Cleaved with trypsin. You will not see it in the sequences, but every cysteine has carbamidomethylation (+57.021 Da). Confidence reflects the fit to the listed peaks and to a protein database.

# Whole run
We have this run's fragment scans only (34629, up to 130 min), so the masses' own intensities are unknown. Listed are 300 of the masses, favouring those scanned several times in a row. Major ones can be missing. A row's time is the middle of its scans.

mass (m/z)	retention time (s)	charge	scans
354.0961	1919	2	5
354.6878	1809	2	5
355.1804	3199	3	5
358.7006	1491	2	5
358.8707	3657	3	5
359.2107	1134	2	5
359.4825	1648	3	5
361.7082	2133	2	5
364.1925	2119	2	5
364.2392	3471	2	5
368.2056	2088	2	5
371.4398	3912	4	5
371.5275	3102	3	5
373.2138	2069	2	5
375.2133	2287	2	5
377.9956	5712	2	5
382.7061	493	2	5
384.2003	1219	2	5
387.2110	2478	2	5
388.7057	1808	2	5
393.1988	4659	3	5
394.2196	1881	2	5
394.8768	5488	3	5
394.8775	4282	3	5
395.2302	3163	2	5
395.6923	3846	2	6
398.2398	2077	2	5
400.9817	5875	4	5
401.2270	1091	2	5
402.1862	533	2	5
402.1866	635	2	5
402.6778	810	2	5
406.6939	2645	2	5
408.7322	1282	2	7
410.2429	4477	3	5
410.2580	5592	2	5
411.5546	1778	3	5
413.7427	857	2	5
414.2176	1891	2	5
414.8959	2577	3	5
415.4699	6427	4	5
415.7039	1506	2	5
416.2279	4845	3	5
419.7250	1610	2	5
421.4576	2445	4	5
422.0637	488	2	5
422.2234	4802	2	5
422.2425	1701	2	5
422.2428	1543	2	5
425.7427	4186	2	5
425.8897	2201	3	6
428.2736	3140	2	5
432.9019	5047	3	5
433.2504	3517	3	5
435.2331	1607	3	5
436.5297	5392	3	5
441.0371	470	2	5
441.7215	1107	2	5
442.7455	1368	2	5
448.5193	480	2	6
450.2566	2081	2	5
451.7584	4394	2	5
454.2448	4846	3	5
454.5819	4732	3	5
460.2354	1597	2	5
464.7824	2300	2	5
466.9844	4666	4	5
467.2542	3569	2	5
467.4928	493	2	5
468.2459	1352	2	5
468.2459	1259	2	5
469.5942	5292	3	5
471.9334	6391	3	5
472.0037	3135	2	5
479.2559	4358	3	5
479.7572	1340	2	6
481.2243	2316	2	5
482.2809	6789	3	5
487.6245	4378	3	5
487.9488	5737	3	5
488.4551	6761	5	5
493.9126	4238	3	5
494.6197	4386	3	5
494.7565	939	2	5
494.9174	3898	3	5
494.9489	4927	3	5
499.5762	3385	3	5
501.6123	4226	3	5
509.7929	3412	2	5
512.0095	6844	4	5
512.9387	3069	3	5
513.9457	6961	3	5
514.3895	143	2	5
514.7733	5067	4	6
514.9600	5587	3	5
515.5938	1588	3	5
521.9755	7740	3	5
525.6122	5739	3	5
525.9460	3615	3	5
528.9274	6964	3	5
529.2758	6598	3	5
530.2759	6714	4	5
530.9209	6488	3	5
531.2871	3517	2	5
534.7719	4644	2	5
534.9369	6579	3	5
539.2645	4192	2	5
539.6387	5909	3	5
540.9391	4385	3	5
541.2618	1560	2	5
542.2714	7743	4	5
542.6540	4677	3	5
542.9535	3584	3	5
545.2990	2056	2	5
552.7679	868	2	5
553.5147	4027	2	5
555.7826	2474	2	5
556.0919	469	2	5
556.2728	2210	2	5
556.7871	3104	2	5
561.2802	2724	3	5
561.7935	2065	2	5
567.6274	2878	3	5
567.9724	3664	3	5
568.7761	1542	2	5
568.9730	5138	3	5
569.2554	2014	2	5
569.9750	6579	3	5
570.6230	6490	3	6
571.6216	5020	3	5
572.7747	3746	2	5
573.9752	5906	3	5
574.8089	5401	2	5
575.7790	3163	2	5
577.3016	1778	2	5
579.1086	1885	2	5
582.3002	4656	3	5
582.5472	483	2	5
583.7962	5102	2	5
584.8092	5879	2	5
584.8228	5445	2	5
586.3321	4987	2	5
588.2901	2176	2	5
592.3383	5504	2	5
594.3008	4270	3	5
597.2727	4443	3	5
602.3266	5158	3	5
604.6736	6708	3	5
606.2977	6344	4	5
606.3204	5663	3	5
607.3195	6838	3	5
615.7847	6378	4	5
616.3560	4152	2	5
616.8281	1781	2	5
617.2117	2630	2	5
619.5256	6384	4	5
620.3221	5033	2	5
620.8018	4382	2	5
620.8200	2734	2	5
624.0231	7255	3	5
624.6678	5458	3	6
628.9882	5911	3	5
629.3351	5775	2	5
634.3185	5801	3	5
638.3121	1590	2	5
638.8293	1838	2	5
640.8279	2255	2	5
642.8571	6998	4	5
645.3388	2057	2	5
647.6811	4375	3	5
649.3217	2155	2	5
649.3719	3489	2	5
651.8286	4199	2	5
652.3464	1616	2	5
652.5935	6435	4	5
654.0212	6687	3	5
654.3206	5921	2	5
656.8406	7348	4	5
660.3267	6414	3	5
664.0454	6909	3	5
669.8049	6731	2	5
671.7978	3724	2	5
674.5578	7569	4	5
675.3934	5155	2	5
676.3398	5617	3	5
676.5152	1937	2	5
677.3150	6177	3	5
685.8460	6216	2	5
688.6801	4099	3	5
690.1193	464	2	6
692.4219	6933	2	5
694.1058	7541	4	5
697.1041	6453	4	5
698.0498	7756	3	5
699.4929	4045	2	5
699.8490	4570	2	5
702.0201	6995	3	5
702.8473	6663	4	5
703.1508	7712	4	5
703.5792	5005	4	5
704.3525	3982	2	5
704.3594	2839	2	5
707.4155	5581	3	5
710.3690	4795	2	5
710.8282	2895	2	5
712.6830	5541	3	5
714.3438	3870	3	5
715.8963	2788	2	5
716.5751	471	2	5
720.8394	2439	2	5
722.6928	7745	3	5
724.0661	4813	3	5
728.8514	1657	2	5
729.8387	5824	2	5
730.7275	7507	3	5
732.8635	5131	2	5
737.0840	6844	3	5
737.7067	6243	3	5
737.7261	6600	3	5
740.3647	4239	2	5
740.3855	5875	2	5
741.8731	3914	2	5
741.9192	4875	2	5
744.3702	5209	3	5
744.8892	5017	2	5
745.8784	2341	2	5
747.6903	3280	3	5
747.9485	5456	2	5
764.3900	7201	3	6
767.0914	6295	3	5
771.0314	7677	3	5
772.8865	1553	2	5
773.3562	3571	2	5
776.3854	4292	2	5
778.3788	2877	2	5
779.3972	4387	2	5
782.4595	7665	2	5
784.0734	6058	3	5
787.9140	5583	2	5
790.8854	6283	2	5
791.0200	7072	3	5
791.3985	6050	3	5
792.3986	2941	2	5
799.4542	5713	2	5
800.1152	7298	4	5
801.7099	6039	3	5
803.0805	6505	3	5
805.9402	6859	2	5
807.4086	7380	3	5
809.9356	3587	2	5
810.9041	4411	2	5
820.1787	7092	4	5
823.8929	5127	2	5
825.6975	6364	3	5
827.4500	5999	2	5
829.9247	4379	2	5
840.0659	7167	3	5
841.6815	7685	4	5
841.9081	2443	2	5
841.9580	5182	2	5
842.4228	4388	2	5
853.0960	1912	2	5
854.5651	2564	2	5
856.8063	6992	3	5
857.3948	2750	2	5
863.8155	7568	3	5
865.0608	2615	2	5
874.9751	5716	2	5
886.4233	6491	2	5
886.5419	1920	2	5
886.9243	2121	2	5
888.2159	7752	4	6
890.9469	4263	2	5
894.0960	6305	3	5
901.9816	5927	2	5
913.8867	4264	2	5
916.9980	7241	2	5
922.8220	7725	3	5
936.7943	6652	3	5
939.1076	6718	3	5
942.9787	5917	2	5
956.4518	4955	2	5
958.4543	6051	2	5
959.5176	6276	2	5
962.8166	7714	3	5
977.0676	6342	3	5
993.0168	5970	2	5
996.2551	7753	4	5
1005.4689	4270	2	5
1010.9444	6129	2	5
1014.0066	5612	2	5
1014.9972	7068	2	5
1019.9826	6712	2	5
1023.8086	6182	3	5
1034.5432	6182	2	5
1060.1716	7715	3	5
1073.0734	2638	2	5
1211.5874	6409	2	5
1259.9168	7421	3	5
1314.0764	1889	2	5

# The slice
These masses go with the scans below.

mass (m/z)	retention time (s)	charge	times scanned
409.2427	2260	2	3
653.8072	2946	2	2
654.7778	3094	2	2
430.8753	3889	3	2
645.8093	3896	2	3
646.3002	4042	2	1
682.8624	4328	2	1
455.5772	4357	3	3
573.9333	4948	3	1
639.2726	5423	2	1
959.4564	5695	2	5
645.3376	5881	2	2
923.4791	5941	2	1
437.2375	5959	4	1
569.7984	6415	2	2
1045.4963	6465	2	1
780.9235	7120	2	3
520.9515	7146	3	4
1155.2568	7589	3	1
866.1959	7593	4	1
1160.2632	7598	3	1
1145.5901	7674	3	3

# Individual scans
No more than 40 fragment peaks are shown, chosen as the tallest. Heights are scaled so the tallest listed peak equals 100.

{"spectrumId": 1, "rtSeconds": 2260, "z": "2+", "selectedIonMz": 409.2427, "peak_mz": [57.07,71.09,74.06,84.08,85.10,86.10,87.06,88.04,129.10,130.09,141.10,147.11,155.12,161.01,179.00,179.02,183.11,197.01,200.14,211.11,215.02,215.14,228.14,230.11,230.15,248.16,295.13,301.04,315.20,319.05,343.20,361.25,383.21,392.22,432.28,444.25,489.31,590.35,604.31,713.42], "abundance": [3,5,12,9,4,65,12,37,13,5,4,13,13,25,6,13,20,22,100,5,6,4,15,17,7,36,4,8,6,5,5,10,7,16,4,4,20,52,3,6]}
Best hit: NLTGAITK
Estimated confidence: 99%
Alternatives: none in contention
Identified fragments:
147.11  y1
248.16  y2
361.25  y3
432.28  y4
489.31  y5
590.35  y6
228.14  b2
129.10  y1-18
130.09  y1-17
230.15  y2-18
211.11  b2-17
87.06  a1
200.14  a2
215.14  internal LT
230.11  internal TGA
343.20  internal LTGA
74.06  imm T
84.08  imm K-17
86.10  imm L/I

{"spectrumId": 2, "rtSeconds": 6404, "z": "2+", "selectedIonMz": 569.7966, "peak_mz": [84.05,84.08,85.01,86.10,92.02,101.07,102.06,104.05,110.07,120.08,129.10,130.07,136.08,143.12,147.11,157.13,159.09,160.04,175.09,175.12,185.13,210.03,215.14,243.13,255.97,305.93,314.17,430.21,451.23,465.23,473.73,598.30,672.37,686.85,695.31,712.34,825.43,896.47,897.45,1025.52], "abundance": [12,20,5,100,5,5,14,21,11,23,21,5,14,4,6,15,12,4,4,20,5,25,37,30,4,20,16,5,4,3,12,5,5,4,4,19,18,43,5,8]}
Best hit: LEALNFFER
Estimated confidence: 99%
Alternatives: none in contention
Identified fragments:
175.12  y1
451.23  y3
598.30  y4
712.34  y5
825.43  y6
896.47  y7
1025.52  y8
243.13  b2
314.17  b3
695.31  y5-17
215.14  a2
157.13  internal AL-28
185.13  internal AL
84.05  imm E-18
86.10  imm L/I
102.06  imm E
120.08  imm F

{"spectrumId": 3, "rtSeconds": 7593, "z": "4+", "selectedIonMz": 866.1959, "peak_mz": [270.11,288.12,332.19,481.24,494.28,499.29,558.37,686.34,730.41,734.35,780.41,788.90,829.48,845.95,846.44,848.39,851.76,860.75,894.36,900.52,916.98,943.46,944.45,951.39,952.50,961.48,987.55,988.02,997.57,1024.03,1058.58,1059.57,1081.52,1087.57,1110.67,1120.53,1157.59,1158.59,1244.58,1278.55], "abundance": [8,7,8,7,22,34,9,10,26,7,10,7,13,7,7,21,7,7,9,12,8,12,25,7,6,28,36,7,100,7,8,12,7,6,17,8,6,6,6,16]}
Best hit: QYAQSGVNIPVMGPGFSFDQDILPAVGDAALGVK
Estimated confidence: 90%
Alternatives: none in contention
Identified fragments:
558.37  y6
730.41  y8
829.48  y9
900.52  y10
997.57  y11
499.29  y11^2
1110.67  y12
1087.57  y22^2
734.35  b7
848.39  b8
961.48  b9
1157.59  b11
943.46  b9-18
944.45  b9-17
1158.59  b11 isotope

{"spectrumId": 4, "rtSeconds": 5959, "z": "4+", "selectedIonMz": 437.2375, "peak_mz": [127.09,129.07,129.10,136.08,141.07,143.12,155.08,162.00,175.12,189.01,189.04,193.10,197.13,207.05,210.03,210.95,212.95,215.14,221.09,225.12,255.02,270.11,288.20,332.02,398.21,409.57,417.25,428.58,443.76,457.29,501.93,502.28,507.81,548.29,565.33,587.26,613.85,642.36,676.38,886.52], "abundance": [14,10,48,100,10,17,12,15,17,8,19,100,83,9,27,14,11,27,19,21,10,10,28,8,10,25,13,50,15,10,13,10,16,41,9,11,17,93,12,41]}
Best hit: ELGYGPDKPLKMEIR
Estimated confidence: 99%
Alternatives: none in contention
Identified fragments:
175.12  y1
288.20  y2
417.25  y3
548.29  y4
676.38  y5
886.52  y7
443.76  y7^2
507.81  y8^2
565.33  y9^2
613.85  y10^2
409.57  y10^3
642.36  y11^2
428.58  y11^3
225.12  b2-18
215.14  a2
127.09  internal GP-28
155.08  internal GP
193.10  internal GY-28
221.09  internal GY
270.11  internal GPD
398.21  internal GPDK
136.08  imm Y

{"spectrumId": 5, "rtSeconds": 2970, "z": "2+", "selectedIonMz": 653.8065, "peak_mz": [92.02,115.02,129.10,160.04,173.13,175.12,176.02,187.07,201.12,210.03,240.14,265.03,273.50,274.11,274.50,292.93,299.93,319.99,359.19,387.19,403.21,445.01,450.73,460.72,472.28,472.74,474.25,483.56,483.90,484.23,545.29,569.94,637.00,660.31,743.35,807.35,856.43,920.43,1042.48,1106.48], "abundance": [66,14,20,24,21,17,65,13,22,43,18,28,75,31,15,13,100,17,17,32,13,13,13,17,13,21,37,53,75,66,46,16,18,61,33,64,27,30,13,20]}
Best hit: LSGELM(ox)DAANNR
Estimated confidence: 99%
Alternatives: none in contention
Identified fragments:
175.12  y1
403.21  y3
474.25  y4
545.29  y5
660.31  y6
807.35  y7
920.43  y8
460.72  y8^2
201.12  b2
387.19  b4
743.35  y7-64
856.43  y8-64
240.14  b3-18
173.13  a2
359.19  a4
274.11  internal SGE

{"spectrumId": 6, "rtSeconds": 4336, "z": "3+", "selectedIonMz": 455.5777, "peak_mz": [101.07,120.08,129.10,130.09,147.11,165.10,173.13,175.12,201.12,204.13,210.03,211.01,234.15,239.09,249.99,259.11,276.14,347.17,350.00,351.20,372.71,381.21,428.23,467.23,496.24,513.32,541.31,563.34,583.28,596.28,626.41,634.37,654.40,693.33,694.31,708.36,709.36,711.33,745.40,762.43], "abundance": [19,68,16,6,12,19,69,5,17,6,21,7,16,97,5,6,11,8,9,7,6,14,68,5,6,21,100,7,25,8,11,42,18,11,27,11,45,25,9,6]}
Best hit: RAAELIQSDFSK
Estimated confidence: 99%
Alternatives: none in contention
Identified fragments:
147.11  y1
234.15  y2
381.21  y3
496.24  y4
583.28  y5
711.33  y6
428.23  b4
541.31  b5
654.40  b6
129.10  y1-18
130.09  y1-17
693.33  y6-18
694.31  y6-17
347.17  y6-18^2
513.32  a5
101.07  imm Q
120.08  imm F

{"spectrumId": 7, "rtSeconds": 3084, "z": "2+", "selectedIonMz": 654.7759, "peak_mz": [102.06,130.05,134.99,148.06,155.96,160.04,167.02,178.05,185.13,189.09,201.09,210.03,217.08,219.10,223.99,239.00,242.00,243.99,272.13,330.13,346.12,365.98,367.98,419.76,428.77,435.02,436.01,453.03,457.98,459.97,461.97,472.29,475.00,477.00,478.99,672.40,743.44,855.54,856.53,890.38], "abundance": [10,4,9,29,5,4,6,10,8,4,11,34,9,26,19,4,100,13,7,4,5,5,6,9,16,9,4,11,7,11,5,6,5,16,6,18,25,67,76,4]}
Best hit: SEEATTEAAAEAE
Estimated confidence: 90%
Alternatives: none in contention
Identified fragments:
148.06  y1
219.10  y2
217.08  b2
346.12  b3
890.38  b9
130.05  y1-18
201.09  y2-18
330.13  y3-18
189.09  a2
102.06  imm E

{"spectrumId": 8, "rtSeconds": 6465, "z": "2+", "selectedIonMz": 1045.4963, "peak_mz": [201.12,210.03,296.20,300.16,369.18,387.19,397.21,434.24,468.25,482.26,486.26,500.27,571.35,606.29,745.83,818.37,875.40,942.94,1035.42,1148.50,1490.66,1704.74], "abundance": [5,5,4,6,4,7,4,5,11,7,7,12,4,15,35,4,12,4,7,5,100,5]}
Best hit: unknown

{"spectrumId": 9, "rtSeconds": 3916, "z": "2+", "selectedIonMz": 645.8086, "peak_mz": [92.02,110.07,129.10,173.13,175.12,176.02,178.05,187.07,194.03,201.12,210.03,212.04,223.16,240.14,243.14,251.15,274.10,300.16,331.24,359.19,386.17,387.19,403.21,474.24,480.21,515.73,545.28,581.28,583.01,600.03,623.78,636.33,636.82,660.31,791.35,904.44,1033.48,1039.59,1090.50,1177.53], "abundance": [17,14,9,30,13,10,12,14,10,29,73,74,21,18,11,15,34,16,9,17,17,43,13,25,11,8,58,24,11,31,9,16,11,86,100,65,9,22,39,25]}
Relative to scan 5, this peptide measures about 16.00 Da lighter. Recurring here: scan 5's b2, b4, y1, y3, y4, y5 and y6. Moved by the same mass: scan 5's y7 to 791.35, y8 to 904.44.
Best hit: LSGELMDAANNR
Estimated confidence: 99%
Alternatives: none in contention
Identified fragments:
175.12  y1
403.21  y3
474.24  y4
545.28  y5
660.31  y6
791.35  y7
904.44  y8
1033.48  y9
1090.50  y10
1177.53  y11
201.12  b2
387.19  b4
240.14  b3-18
173.13  a2
359.19  a4
187.07  internal GE
243.14  internal EL
274.10  internal SGE
300.16  internal GEL

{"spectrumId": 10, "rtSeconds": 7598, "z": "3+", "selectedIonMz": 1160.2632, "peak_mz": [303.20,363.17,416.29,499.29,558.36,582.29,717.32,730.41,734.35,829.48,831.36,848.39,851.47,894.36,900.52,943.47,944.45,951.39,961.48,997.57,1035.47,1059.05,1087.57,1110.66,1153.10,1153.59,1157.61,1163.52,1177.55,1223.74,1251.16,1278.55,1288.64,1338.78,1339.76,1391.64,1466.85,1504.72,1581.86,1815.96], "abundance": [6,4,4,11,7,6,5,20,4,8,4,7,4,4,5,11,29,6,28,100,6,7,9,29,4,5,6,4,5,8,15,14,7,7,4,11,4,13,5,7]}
Best hit: QYAQSGVNIPVM(ox)GPGFSFDQDILPAVGDAALGVK with an M+1 precursor
Estimated confidence: 85%
Alternatives: none in contention
Identified fragments:
303.20  y3
416.29  y4
558.36  y6
730.41  y8
829.48  y9
900.52  y10
997.57  y11
499.29  y11^2
1110.66  y12
1223.74  y13
1338.78  y14
1581.86  y16
1815.96  y18
1059.05  y21^2
1087.57  y22^2
363.17  b3
734.35  b7
848.39  b8
961.48  b9
1157.61  b11
717.32  b7-17
831.36  b8-17
943.47  b9-18
944.45  b9-17

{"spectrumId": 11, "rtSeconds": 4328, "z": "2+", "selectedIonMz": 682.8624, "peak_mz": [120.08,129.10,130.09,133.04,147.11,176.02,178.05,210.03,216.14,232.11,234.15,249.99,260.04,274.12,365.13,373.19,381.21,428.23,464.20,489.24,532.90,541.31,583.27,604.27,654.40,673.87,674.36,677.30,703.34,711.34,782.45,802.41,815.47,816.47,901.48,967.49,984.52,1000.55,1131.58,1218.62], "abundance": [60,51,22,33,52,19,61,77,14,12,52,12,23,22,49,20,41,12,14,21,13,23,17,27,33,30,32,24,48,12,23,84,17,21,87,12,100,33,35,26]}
Same neutral mass as scan 6, at another charge and at about the same time. Shared peaks include scan 6's b4, b5, b6, y1, y2, y3, y5 and y6.
Best hit: RAAELIQSDFSK
Estimated confidence: 99%
Alternatives: none in contention
Identified fragments:
147.11  y1
234.15  y2
381.21  y3
583.27  y5
711.34  y6
428.23  b4
541.31  b5
654.40  b6
782.45  b7
984.52  b9
1131.58  b10
1218.62  b11
129.10  y1-18
130.09  y1-17
216.14  y2-18
967.49  b9-17
673.87  parent-18^2
120.08  imm F
674.36  parent-18^2 isotope

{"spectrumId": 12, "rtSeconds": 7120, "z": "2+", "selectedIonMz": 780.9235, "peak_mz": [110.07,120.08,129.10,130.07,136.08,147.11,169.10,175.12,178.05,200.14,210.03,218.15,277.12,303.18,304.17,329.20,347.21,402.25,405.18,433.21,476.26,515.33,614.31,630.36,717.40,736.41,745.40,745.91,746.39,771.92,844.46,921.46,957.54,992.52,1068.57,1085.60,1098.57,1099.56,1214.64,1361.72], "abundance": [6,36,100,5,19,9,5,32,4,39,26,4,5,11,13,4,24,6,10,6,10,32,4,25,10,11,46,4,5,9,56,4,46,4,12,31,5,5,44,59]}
Best hit: AKFEQLVDDLVQR
Estimated confidence: 99%
Alternatives: none in contention
Identified fragments:
175.12  y1
303.18  y2
402.25  y3
515.33  y4
630.36  y5
745.40  y6
844.46  y7
957.54  y8
1085.60  y9
1214.64  y10
1361.72  y11
200.14  b2
347.21  b3
476.26  b4
717.40  b6
1068.57  y9-17
736.41  y12-18^2
329.20  b3-18
771.92  parent-18^2
277.12  internal FE
405.18  internal FEQ
120.08  imm F

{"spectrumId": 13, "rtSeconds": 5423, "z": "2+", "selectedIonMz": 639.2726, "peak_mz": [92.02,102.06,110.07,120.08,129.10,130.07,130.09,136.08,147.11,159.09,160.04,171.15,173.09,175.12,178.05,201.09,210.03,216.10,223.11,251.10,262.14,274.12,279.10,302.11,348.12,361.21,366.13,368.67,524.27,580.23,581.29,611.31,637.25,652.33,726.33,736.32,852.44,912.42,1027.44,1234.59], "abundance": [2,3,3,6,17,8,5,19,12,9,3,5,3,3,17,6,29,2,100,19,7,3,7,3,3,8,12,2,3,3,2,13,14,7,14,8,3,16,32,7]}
Best hit: SYDWDSYVDK
Estimated confidence: 99%
Alternatives: none in contention
Identified fragments:
147.11  y1
262.14  y2
361.21  y3
524.27  y4
611.31  y5
726.33  y6
912.42  y7
1027.44  y8
251.10  b2
366.13  b3
129.10  y1-18
130.09  y1-17
348.12  b3-18
223.11  a2
274.12  internal DW-28
279.10  internal YD
302.11  internal DW
136.08  imm Y
159.09  imm W

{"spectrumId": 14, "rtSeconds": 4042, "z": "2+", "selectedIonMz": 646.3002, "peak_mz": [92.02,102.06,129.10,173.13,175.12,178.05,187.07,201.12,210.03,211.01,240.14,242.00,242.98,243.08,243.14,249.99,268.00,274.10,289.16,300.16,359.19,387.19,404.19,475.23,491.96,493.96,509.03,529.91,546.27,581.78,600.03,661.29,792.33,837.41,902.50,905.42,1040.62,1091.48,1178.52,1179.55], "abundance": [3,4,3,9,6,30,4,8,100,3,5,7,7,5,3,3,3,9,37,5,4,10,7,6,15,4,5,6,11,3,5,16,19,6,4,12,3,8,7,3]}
Relative to scan 9, this peptide measures about 0.98 Da heavier. Shared peaks include that scan's b2, b4 and y1. Shifted by that mass: that scan's y3 to 404.19, y4 to 475.23, y5 to 546.27, y6 to 661.29, y7 to 792.33.
Best hit: LSGELMDAAN(deam)NR
Estimated confidence: 95%
Alternatives: none in contention
Identified fragments:
175.12  y1
289.16  y2
404.19  y3
475.23  y4
546.27  y5
661.29  y6
792.33  y7
905.42  y8
1091.48  y10
1178.52  y11
201.12  b2
387.19  b4
240.14  b3-18
173.13  a2
359.19  a4
274.10  internal SGE
300.16  internal GEL
102.06  imm E

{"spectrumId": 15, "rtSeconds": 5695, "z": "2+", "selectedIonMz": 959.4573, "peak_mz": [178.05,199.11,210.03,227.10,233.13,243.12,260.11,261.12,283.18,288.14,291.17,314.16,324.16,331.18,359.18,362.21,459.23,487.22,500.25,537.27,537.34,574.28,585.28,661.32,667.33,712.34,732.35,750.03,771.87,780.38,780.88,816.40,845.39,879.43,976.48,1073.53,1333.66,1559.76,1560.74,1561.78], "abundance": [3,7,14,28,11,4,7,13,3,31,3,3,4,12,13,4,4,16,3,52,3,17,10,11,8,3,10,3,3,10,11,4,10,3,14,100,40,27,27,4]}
Best hit: VGMAPEPYPPFASPDASGK
Estimated confidence: 99%
Alternatives: none in contention
Identified fragments:
291.17  y3
362.21  y4
574.28  y6
661.32  y7
732.35  y8
879.43  y9
976.48  y10
1073.53  y11
537.27  y11^2
1333.66  y13
667.33  y13^2
1559.76  y15
780.38  y15^2
288.14  b3
359.18  b4
585.28  b6
845.39  b8
459.23  y5-18
771.87  y15-17^2
331.18  a4
199.11  internal PE-28
227.10  internal PE
233.13  internal PY-28
260.11  internal GMA
261.12  internal PY
324.16  internal PEP
487.22  internal PEPY
500.25  internal PPFAS
780.88  y15^2 isotope

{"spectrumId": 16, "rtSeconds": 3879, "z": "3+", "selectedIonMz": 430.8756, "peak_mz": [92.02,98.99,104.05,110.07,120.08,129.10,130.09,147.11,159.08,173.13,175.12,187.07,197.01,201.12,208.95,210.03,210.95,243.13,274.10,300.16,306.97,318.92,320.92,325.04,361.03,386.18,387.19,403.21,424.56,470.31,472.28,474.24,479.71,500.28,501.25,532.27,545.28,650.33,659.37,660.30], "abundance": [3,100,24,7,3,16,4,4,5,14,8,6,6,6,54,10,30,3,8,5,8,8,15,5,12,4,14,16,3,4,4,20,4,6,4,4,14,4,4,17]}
Same neutral mass as scan 9, in a different charge state. Shared peaks include scan 9's b2, b4, y1, y3, y4, y5 and y6.
Best hit: LSGELMDAANNR
Estimated confidence: 99%
Alternatives: none in contention
Identified fragments:
175.12  y1
403.21  y3
474.24  y4
545.28  y5
660.30  y6
201.12  b2
387.19  b4
386.18  y3-17
173.13  a2
274.10  internal SGE
300.16  internal GEL
104.05  imm M

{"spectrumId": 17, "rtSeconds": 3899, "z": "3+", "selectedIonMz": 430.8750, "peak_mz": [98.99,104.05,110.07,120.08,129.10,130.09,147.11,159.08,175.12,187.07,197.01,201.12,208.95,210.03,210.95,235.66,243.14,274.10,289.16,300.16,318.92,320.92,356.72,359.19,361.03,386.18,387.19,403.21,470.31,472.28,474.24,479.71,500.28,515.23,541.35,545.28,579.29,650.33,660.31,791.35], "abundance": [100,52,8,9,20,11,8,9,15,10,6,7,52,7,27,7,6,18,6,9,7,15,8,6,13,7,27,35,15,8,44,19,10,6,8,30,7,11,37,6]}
The same neutral mass as scan 9, in a different charge state and at about the same time. Shared peaks include that scan's b2, b4, y1, y3, y4, y5, y6 and y7.
Best hit: LSGELMDAANNR
Estimated confidence: 99%
Alternatives: none in contention
Identified fragments:
175.12  y1
289.16  y2
403.21  y3
474.24  y4
545.28  y5
660.31  y6
791.35  y7
201.12  b2
387.19  b4
500.28  b5
386.18  y3-17
359.19  a4
472.28  a5
274.10  internal SGE
300.16  internal GEL
104.05  imm M

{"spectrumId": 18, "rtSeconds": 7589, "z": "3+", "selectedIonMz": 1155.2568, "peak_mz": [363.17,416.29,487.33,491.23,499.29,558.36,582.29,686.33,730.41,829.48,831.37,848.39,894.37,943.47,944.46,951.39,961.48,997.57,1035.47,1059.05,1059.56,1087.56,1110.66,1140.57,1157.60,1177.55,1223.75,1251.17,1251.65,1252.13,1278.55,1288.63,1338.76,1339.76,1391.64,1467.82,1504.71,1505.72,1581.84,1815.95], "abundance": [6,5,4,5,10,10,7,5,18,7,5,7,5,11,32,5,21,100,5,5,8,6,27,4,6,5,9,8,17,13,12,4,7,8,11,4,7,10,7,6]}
Best hit: QYAQSGVNIPVMGPGFSFDQDILPAVGDAALGVK with an M+2 precursor
Estimated confidence: 99%
Alternatives: none in contention
Identified fragments:
416.29  y4
487.33  y5
558.36  y6
730.41  y8
829.48  y9
997.57  y11
499.29  y11^2
1110.66  y12
1223.75  y13
1338.76  y14
1581.84  y16
1815.95  y18
1059.05  y21^2
1087.56  y22^2
363.17  b3
491.23  b4
848.39  b8
961.48  b9
1157.60  b11
1288.63  b12
831.37  b8-17
943.47  b9-18
944.46  b9-17
1140.57  b11-17
1339.76  y14 isotope

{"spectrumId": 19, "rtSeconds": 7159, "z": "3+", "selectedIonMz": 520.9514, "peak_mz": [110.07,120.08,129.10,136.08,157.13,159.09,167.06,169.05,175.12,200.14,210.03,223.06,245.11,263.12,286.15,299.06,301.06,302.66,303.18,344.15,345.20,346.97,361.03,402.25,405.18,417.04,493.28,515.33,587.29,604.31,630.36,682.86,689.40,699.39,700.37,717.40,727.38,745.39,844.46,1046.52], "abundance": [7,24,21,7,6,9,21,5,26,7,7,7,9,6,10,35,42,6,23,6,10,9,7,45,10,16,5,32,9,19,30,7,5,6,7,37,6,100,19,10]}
Same neutral mass as scan 12, in a different charge state. Shared peaks include scan 12's b6, y1, y2, y3, y4, y5, y6 and y7.
Best hit: AKFEQLVDDLVQR
Estimated confidence: 98%
Alternatives: none in contention
Identified fragments:
175.12  y1
303.18  y2
402.25  y3
515.33  y4
630.36  y5
745.39  y6
844.46  y7
200.14  b2
604.31  b5
302.66  b5^2
717.40  b6
1046.52  b9
286.15  y2-17
727.38  y6-18
587.29  b5-17
699.39  b6-18
700.37  b6-17
689.40  a6
344.15  internal DDL
405.18  internal FEQ
120.08  imm F

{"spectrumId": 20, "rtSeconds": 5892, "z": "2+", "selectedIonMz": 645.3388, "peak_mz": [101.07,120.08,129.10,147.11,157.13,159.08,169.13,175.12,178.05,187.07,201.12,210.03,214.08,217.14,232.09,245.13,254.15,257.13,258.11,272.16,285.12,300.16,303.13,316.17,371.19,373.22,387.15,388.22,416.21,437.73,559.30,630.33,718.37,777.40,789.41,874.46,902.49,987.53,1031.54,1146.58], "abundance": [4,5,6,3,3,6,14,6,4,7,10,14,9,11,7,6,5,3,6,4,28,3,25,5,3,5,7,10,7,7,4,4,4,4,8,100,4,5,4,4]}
Best hit: SGSAIPFAWPTR
Estimated confidence: 99%
Alternatives: none in contention
Identified fragments:
175.12  y1
373.22  y3
559.30  y4
630.33  y5
777.40  y6
874.46  y7
437.73  y7^2
232.09  b3
303.13  b4
416.21  b5
214.08  b3-18
285.12  b4-18
388.22  a5
159.08  internal SA
245.13  internal PF
254.15  internal SAI-18
272.16  internal SAI
316.17  internal PFA
120.08  imm F

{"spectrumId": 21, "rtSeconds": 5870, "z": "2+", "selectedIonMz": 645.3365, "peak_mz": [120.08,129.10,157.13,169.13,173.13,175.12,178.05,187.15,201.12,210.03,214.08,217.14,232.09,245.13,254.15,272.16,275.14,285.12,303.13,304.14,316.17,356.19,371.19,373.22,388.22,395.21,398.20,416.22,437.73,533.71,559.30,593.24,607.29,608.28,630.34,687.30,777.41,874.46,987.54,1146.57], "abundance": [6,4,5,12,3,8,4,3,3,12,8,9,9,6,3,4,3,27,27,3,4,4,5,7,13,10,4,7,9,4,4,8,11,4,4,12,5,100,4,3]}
Same precursor as scan 20 and at about the same time. Shared peaks include that scan's b5, y1, y3, y4, y5, y6, y7 and y7^2.
Best hit: SGSAIPFAWPTR
Estimated confidence: 99%
Alternatives: none in contention
Identified fragments:
175.12  y1
373.22  y3
559.30  y4
630.34  y5
777.41  y6
874.46  y7
437.73  y7^2
232.09  b3
303.13  b4
416.22  b5
356.19  y3-17
214.08  b3-18
285.12  b4-18
398.20  b5-18
275.14  a4
388.22  a5
245.13  internal PF
254.15  internal SAI-18
272.16  internal SAI
316.17  internal PFA
120.08  imm F

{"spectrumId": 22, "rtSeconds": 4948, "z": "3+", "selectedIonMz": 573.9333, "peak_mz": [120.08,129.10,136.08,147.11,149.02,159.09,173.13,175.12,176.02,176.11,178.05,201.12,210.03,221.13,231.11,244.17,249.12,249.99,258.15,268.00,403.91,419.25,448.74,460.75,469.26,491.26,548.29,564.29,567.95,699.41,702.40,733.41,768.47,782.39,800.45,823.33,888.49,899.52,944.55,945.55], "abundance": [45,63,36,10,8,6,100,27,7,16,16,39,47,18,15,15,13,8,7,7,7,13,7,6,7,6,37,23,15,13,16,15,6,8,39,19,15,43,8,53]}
Best hit: ESGRYDDYGKEMLR with an M+1 precursor
Estimated confidence: 90%
Alternatives: none in contention
Identified fragments:
175.12  y1
419.25  y3
548.29  y4
733.41  y6
448.74  y7^2
823.33  b7
136.08  imm Y

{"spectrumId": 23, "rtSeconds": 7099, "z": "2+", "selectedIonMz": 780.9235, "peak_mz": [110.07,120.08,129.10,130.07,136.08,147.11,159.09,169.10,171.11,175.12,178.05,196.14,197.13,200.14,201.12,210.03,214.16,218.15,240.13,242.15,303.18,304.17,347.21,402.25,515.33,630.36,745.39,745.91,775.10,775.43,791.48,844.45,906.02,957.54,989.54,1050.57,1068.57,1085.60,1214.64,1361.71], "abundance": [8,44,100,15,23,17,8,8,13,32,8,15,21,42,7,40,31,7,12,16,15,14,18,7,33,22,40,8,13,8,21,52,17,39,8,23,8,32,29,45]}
The same precursor as scan 12 and at about the same time. Shared peaks include scan 12's y4, y5, y6, y7, y8, y9, y10 and y11.
Best hit: AKFEQLVDDLVQR
Estimated confidence: 99%
Alternatives: none in contention
Identified fragments:
175.12  y1
303.18  y2
402.25  y3
515.33  y4
630.36  y5
745.39  y6
844.45  y7
957.54  y8
1085.60  y9
1214.64  y10
1361.71  y11
200.14  b2
347.21  b3
1068.57  y9-17
214.16  internal QL-28
242.15  internal QL
120.08  imm F

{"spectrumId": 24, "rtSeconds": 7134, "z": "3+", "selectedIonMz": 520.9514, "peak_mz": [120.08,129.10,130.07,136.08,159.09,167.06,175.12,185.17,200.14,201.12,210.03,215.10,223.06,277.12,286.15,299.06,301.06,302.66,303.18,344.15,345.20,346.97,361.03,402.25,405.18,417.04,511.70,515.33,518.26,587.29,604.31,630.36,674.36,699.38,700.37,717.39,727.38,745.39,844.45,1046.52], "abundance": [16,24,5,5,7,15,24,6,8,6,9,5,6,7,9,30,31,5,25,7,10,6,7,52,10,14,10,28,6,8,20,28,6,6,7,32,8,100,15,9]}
The same precursor as scan 19 and at about the same time. The peaks in common include scan 19's b9, y1, y2, y3, y4, y5, y6 and y7.
Best hit: AKFEQLVDDLVQR
Estimated confidence: 98%
Alternatives: none in contention
Identified fragments:
175.12  y1
303.18  y2
402.25  y3
515.33  y4
630.36  y5
745.39  y6
844.45  y7
200.14  b2
604.31  b5
302.66  b5^2
717.39  b6
1046.52  b9
286.15  y2-17
727.38  y6-18
587.29  b5-17
699.38  b6-18
700.37  b6-17
215.10  internal VD
277.12  internal FE
344.15  internal DDL
405.18  internal FEQ
518.26  internal FEQL
120.08  imm F

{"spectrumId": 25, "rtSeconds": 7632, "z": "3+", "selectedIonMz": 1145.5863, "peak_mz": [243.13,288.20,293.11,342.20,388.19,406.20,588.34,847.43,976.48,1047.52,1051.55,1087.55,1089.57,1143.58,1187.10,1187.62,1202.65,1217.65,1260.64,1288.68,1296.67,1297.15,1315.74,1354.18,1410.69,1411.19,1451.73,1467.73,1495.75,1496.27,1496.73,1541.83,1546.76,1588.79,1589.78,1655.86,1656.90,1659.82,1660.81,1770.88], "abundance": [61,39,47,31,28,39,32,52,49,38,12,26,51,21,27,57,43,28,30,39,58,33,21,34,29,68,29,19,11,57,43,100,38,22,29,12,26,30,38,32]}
Best hit: ELVTGLN(deam)DAFSNAGSVVVAHYAGITVAQMNDLR with an M+1 precursor
Estimated confidence: 50%
Alternatives: ELVTGLNDAFSNAGSVVVAHYAGITVAQMNDLR with an M+2 precursor - 40%
The 1 Da shift has two readings: isotope or deamidation.
Identified fragments (first sequence):
288.20  y2
1047.52  y9
1217.65  y11
1288.68  y12
1451.73  y13
1588.79  y14
1659.82  y15
1143.58  y22^2
1187.10  y23^2
1260.64  y24^2
1411.19  y27^2
1467.73  y28^2
1546.76  y30^2
243.13  b2
342.20  b3
1660.81  y15 isotope

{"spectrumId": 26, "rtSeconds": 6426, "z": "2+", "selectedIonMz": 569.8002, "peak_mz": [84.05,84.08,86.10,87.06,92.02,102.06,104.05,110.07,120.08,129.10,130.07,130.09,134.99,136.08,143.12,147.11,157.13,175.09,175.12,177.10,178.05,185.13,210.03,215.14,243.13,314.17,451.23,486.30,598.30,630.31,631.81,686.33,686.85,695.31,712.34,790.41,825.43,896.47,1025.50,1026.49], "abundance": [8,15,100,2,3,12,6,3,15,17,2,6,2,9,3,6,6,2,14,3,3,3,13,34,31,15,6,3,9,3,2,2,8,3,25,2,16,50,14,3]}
Same precursor as scan 2 and at about the same time. The peaks in common include scan 2's b3, y1, y3, y4, y5, y6, y7 and y8.
Best hit: LEALNFFER
Estimated confidence: 99%
Alternatives: none in contention
Identified fragments:
175.12  y1
451.23  y3
598.30  y4
712.34  y5
825.43  y6
896.47  y7
1025.50  y8
243.13  b2
314.17  b3
695.31  y5-17
215.14  a2
157.13  internal AL-28
185.13  internal AL
84.05  imm E-18
86.10  imm L/I
87.06  imm N
102.06  imm E
120.08  imm F

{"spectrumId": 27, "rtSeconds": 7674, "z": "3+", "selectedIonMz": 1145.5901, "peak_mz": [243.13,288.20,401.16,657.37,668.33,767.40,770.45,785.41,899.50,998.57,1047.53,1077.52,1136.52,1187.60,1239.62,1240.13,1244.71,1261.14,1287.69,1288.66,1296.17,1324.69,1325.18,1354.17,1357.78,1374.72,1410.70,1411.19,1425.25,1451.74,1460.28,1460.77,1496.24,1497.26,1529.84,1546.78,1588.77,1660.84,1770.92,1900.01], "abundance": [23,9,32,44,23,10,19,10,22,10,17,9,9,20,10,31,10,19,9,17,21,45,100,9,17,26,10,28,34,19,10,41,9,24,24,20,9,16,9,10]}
Best hit: ELVTGLNDAFSN(deam)AGSVVVAHYAGITVAQMNDLR with an M+1 precursor
Estimated confidence: 90%
Alternatives: none in contention
Identified fragments:
288.20  y2
1047.53  y9
1288.66  y12
1451.74  y13
1187.60  y23^2
1261.14  y24^2
1354.17  y26^2
1411.19  y27^2
1496.24  y29^2
1546.78  y30^2
243.13  b2
Another precursor seems to contribute: VEGDIATVGITDYAQEQLGDLVFVELPEAGRK, charge 3, m/z 1144.92; its peaks: y6 657.37, y7 770.45, b8 785.41, y8 899.50, y9 998.57, y11 1244.71, y12 1357.78, y14 1529.84

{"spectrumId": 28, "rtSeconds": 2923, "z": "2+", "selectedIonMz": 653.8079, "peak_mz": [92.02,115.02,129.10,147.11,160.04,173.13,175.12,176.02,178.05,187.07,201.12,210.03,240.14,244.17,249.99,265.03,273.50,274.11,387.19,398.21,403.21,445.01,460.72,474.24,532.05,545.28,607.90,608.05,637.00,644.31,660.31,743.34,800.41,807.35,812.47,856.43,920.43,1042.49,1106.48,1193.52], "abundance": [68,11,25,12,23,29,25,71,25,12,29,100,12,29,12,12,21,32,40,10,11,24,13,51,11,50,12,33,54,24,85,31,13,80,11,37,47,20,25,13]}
Same precursor as scan 5. Recurring here: scan 5's y1, y3, y4, y5, y6, y7, y8 and y8^2.
Best hit: LSGELM(ox)DAANNR
Estimated confidence: 99%
Alternatives: none in contention
Identified fragments:
175.12  y1
403.21  y3
474.24  y4
545.28  y5
660.31  y6
807.35  y7
920.43  y8
460.72  y8^2
1106.48  y10
1193.52  y11
201.12  b2
387.19  b4
856.43  y8-64
240.14  b3-18
173.13  a2
187.07  internal GE
274.11  internal SGE

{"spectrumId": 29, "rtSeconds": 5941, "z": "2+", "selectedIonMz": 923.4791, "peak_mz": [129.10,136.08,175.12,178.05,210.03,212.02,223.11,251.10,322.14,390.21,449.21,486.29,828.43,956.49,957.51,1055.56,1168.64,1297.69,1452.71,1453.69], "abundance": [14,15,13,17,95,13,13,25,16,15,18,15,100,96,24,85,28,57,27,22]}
Best hit: YGLDVEIVQGGPQVNTR with an M+1 precursor
Estimated confidence: 99%
Alternatives: none in contention
Identified fragments:
175.12  y1
390.21  y3
828.43  y8
956.49  y9
1055.56  y10
1168.64  y11
1297.69  y12
449.21  b4
136.08  imm Y

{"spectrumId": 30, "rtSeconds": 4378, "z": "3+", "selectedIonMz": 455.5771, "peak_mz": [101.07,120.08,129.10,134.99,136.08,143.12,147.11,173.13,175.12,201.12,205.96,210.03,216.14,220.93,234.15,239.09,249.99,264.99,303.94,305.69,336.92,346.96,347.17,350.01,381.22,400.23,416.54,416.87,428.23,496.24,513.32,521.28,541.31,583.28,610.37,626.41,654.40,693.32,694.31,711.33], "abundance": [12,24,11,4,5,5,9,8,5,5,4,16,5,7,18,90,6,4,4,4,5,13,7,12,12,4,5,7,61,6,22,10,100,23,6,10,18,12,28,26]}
The same neutral mass as scan 11, at another charge. The peaks in common include scan 11's b4, b5, b6, y1, y2, y3, y5 and y6.
Best hit: RAAELIQSDFSK
Estimated confidence: 99%
Alternatives: none in contention
Identified fragments:
147.11  y1
234.15  y2
381.22  y3
496.24  y4
583.28  y5
711.33  y6
428.23  b4
541.31  b5
654.40  b6
129.10  y1-18
216.14  y2-18
693.32  y6-18
694.31  y6-17
347.17  y6-18^2
400.23  a4
513.32  a5
101.07  imm Q
120.08  imm F

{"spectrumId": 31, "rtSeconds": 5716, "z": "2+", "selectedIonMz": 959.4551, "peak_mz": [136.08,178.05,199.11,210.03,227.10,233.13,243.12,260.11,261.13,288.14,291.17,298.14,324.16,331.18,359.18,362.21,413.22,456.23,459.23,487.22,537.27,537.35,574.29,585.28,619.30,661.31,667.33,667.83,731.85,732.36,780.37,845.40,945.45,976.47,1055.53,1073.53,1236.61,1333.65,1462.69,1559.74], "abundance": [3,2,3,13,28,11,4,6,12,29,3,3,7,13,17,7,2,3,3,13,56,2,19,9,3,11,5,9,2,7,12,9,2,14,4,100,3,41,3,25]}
Same precursor as scan 15 and at about the same time. Shared peaks include that scan's y8, y10, y11, y11^2, y13, y13^2, y15 and y15^2.
Best hit: VGMAPEPYPPFASPDASGK
Estimated confidence: 99%
Alternatives: none in contention
Identified fragments:
291.17  y3
362.21  y4
574.29  y6
661.31  y7
732.36  y8
976.47  y10
1073.53  y11
537.27  y11^2
1236.61  y12
1333.65  y13
667.33  y13^2
1462.69  y14
731.85  y14^2
1559.74  y15
780.37  y15^2
288.14  b3
359.18  b4
456.23  b5
585.28  b6
845.40  b8
459.23  y5-18
1055.53  y11-18
331.18  a4
199.11  internal PE-28
227.10  internal PE
233.13  internal PY-28
260.11  internal GMA
261.13  internal PY
298.14  internal APE
324.16  internal PEP
413.22  internal PPFA
487.22  internal PEPY
136.08  imm Y

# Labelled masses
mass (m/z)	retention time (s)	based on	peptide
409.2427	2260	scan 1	NLTGAITK
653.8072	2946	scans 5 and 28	LSGELM(ox)DAANNR
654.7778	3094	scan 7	SEEATTEAAAEAE
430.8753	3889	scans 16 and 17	LSGELMDAANNR
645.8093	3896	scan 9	LSGELMDAANNR
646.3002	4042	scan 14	LSGELMDAAN(deam)NR
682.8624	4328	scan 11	RAAELIQSDFSK
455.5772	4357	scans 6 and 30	RAAELIQSDFSK
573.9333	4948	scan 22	ESGRYDDYGKEMLR with an M+1 precursor
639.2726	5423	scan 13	SYDWDSYVDK
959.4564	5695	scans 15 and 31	VGMAPEPYPPFASPDASGK
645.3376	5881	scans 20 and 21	SGSAIPFAWPTR
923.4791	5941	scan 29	YGLDVEIVQGGPQVNTR with an M+1 precursor
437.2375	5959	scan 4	ELGYGPDKPLKMEIR
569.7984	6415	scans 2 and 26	LEALNFFER
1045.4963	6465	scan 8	unassigned
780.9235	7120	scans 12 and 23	AKFEQLVDDLVQR
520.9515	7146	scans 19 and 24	AKFEQLVDDLVQR
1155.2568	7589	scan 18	QYAQSGVNIPVMGPGFSFDQDILPAVGDAALGVK with an M+2 precursor
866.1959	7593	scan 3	QYAQSGVNIPVMGPGFSFDQDILPAVGDAALGVK
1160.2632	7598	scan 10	QYAQSGVNIPVM(ox)GPGFSFDQDILPAVGDAALGVK with an M+1 precursor
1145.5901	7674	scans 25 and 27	ELVTGLNDAFSN(deam)AGSVVVAHYAGITVAQMNDLR with an M+1 precursor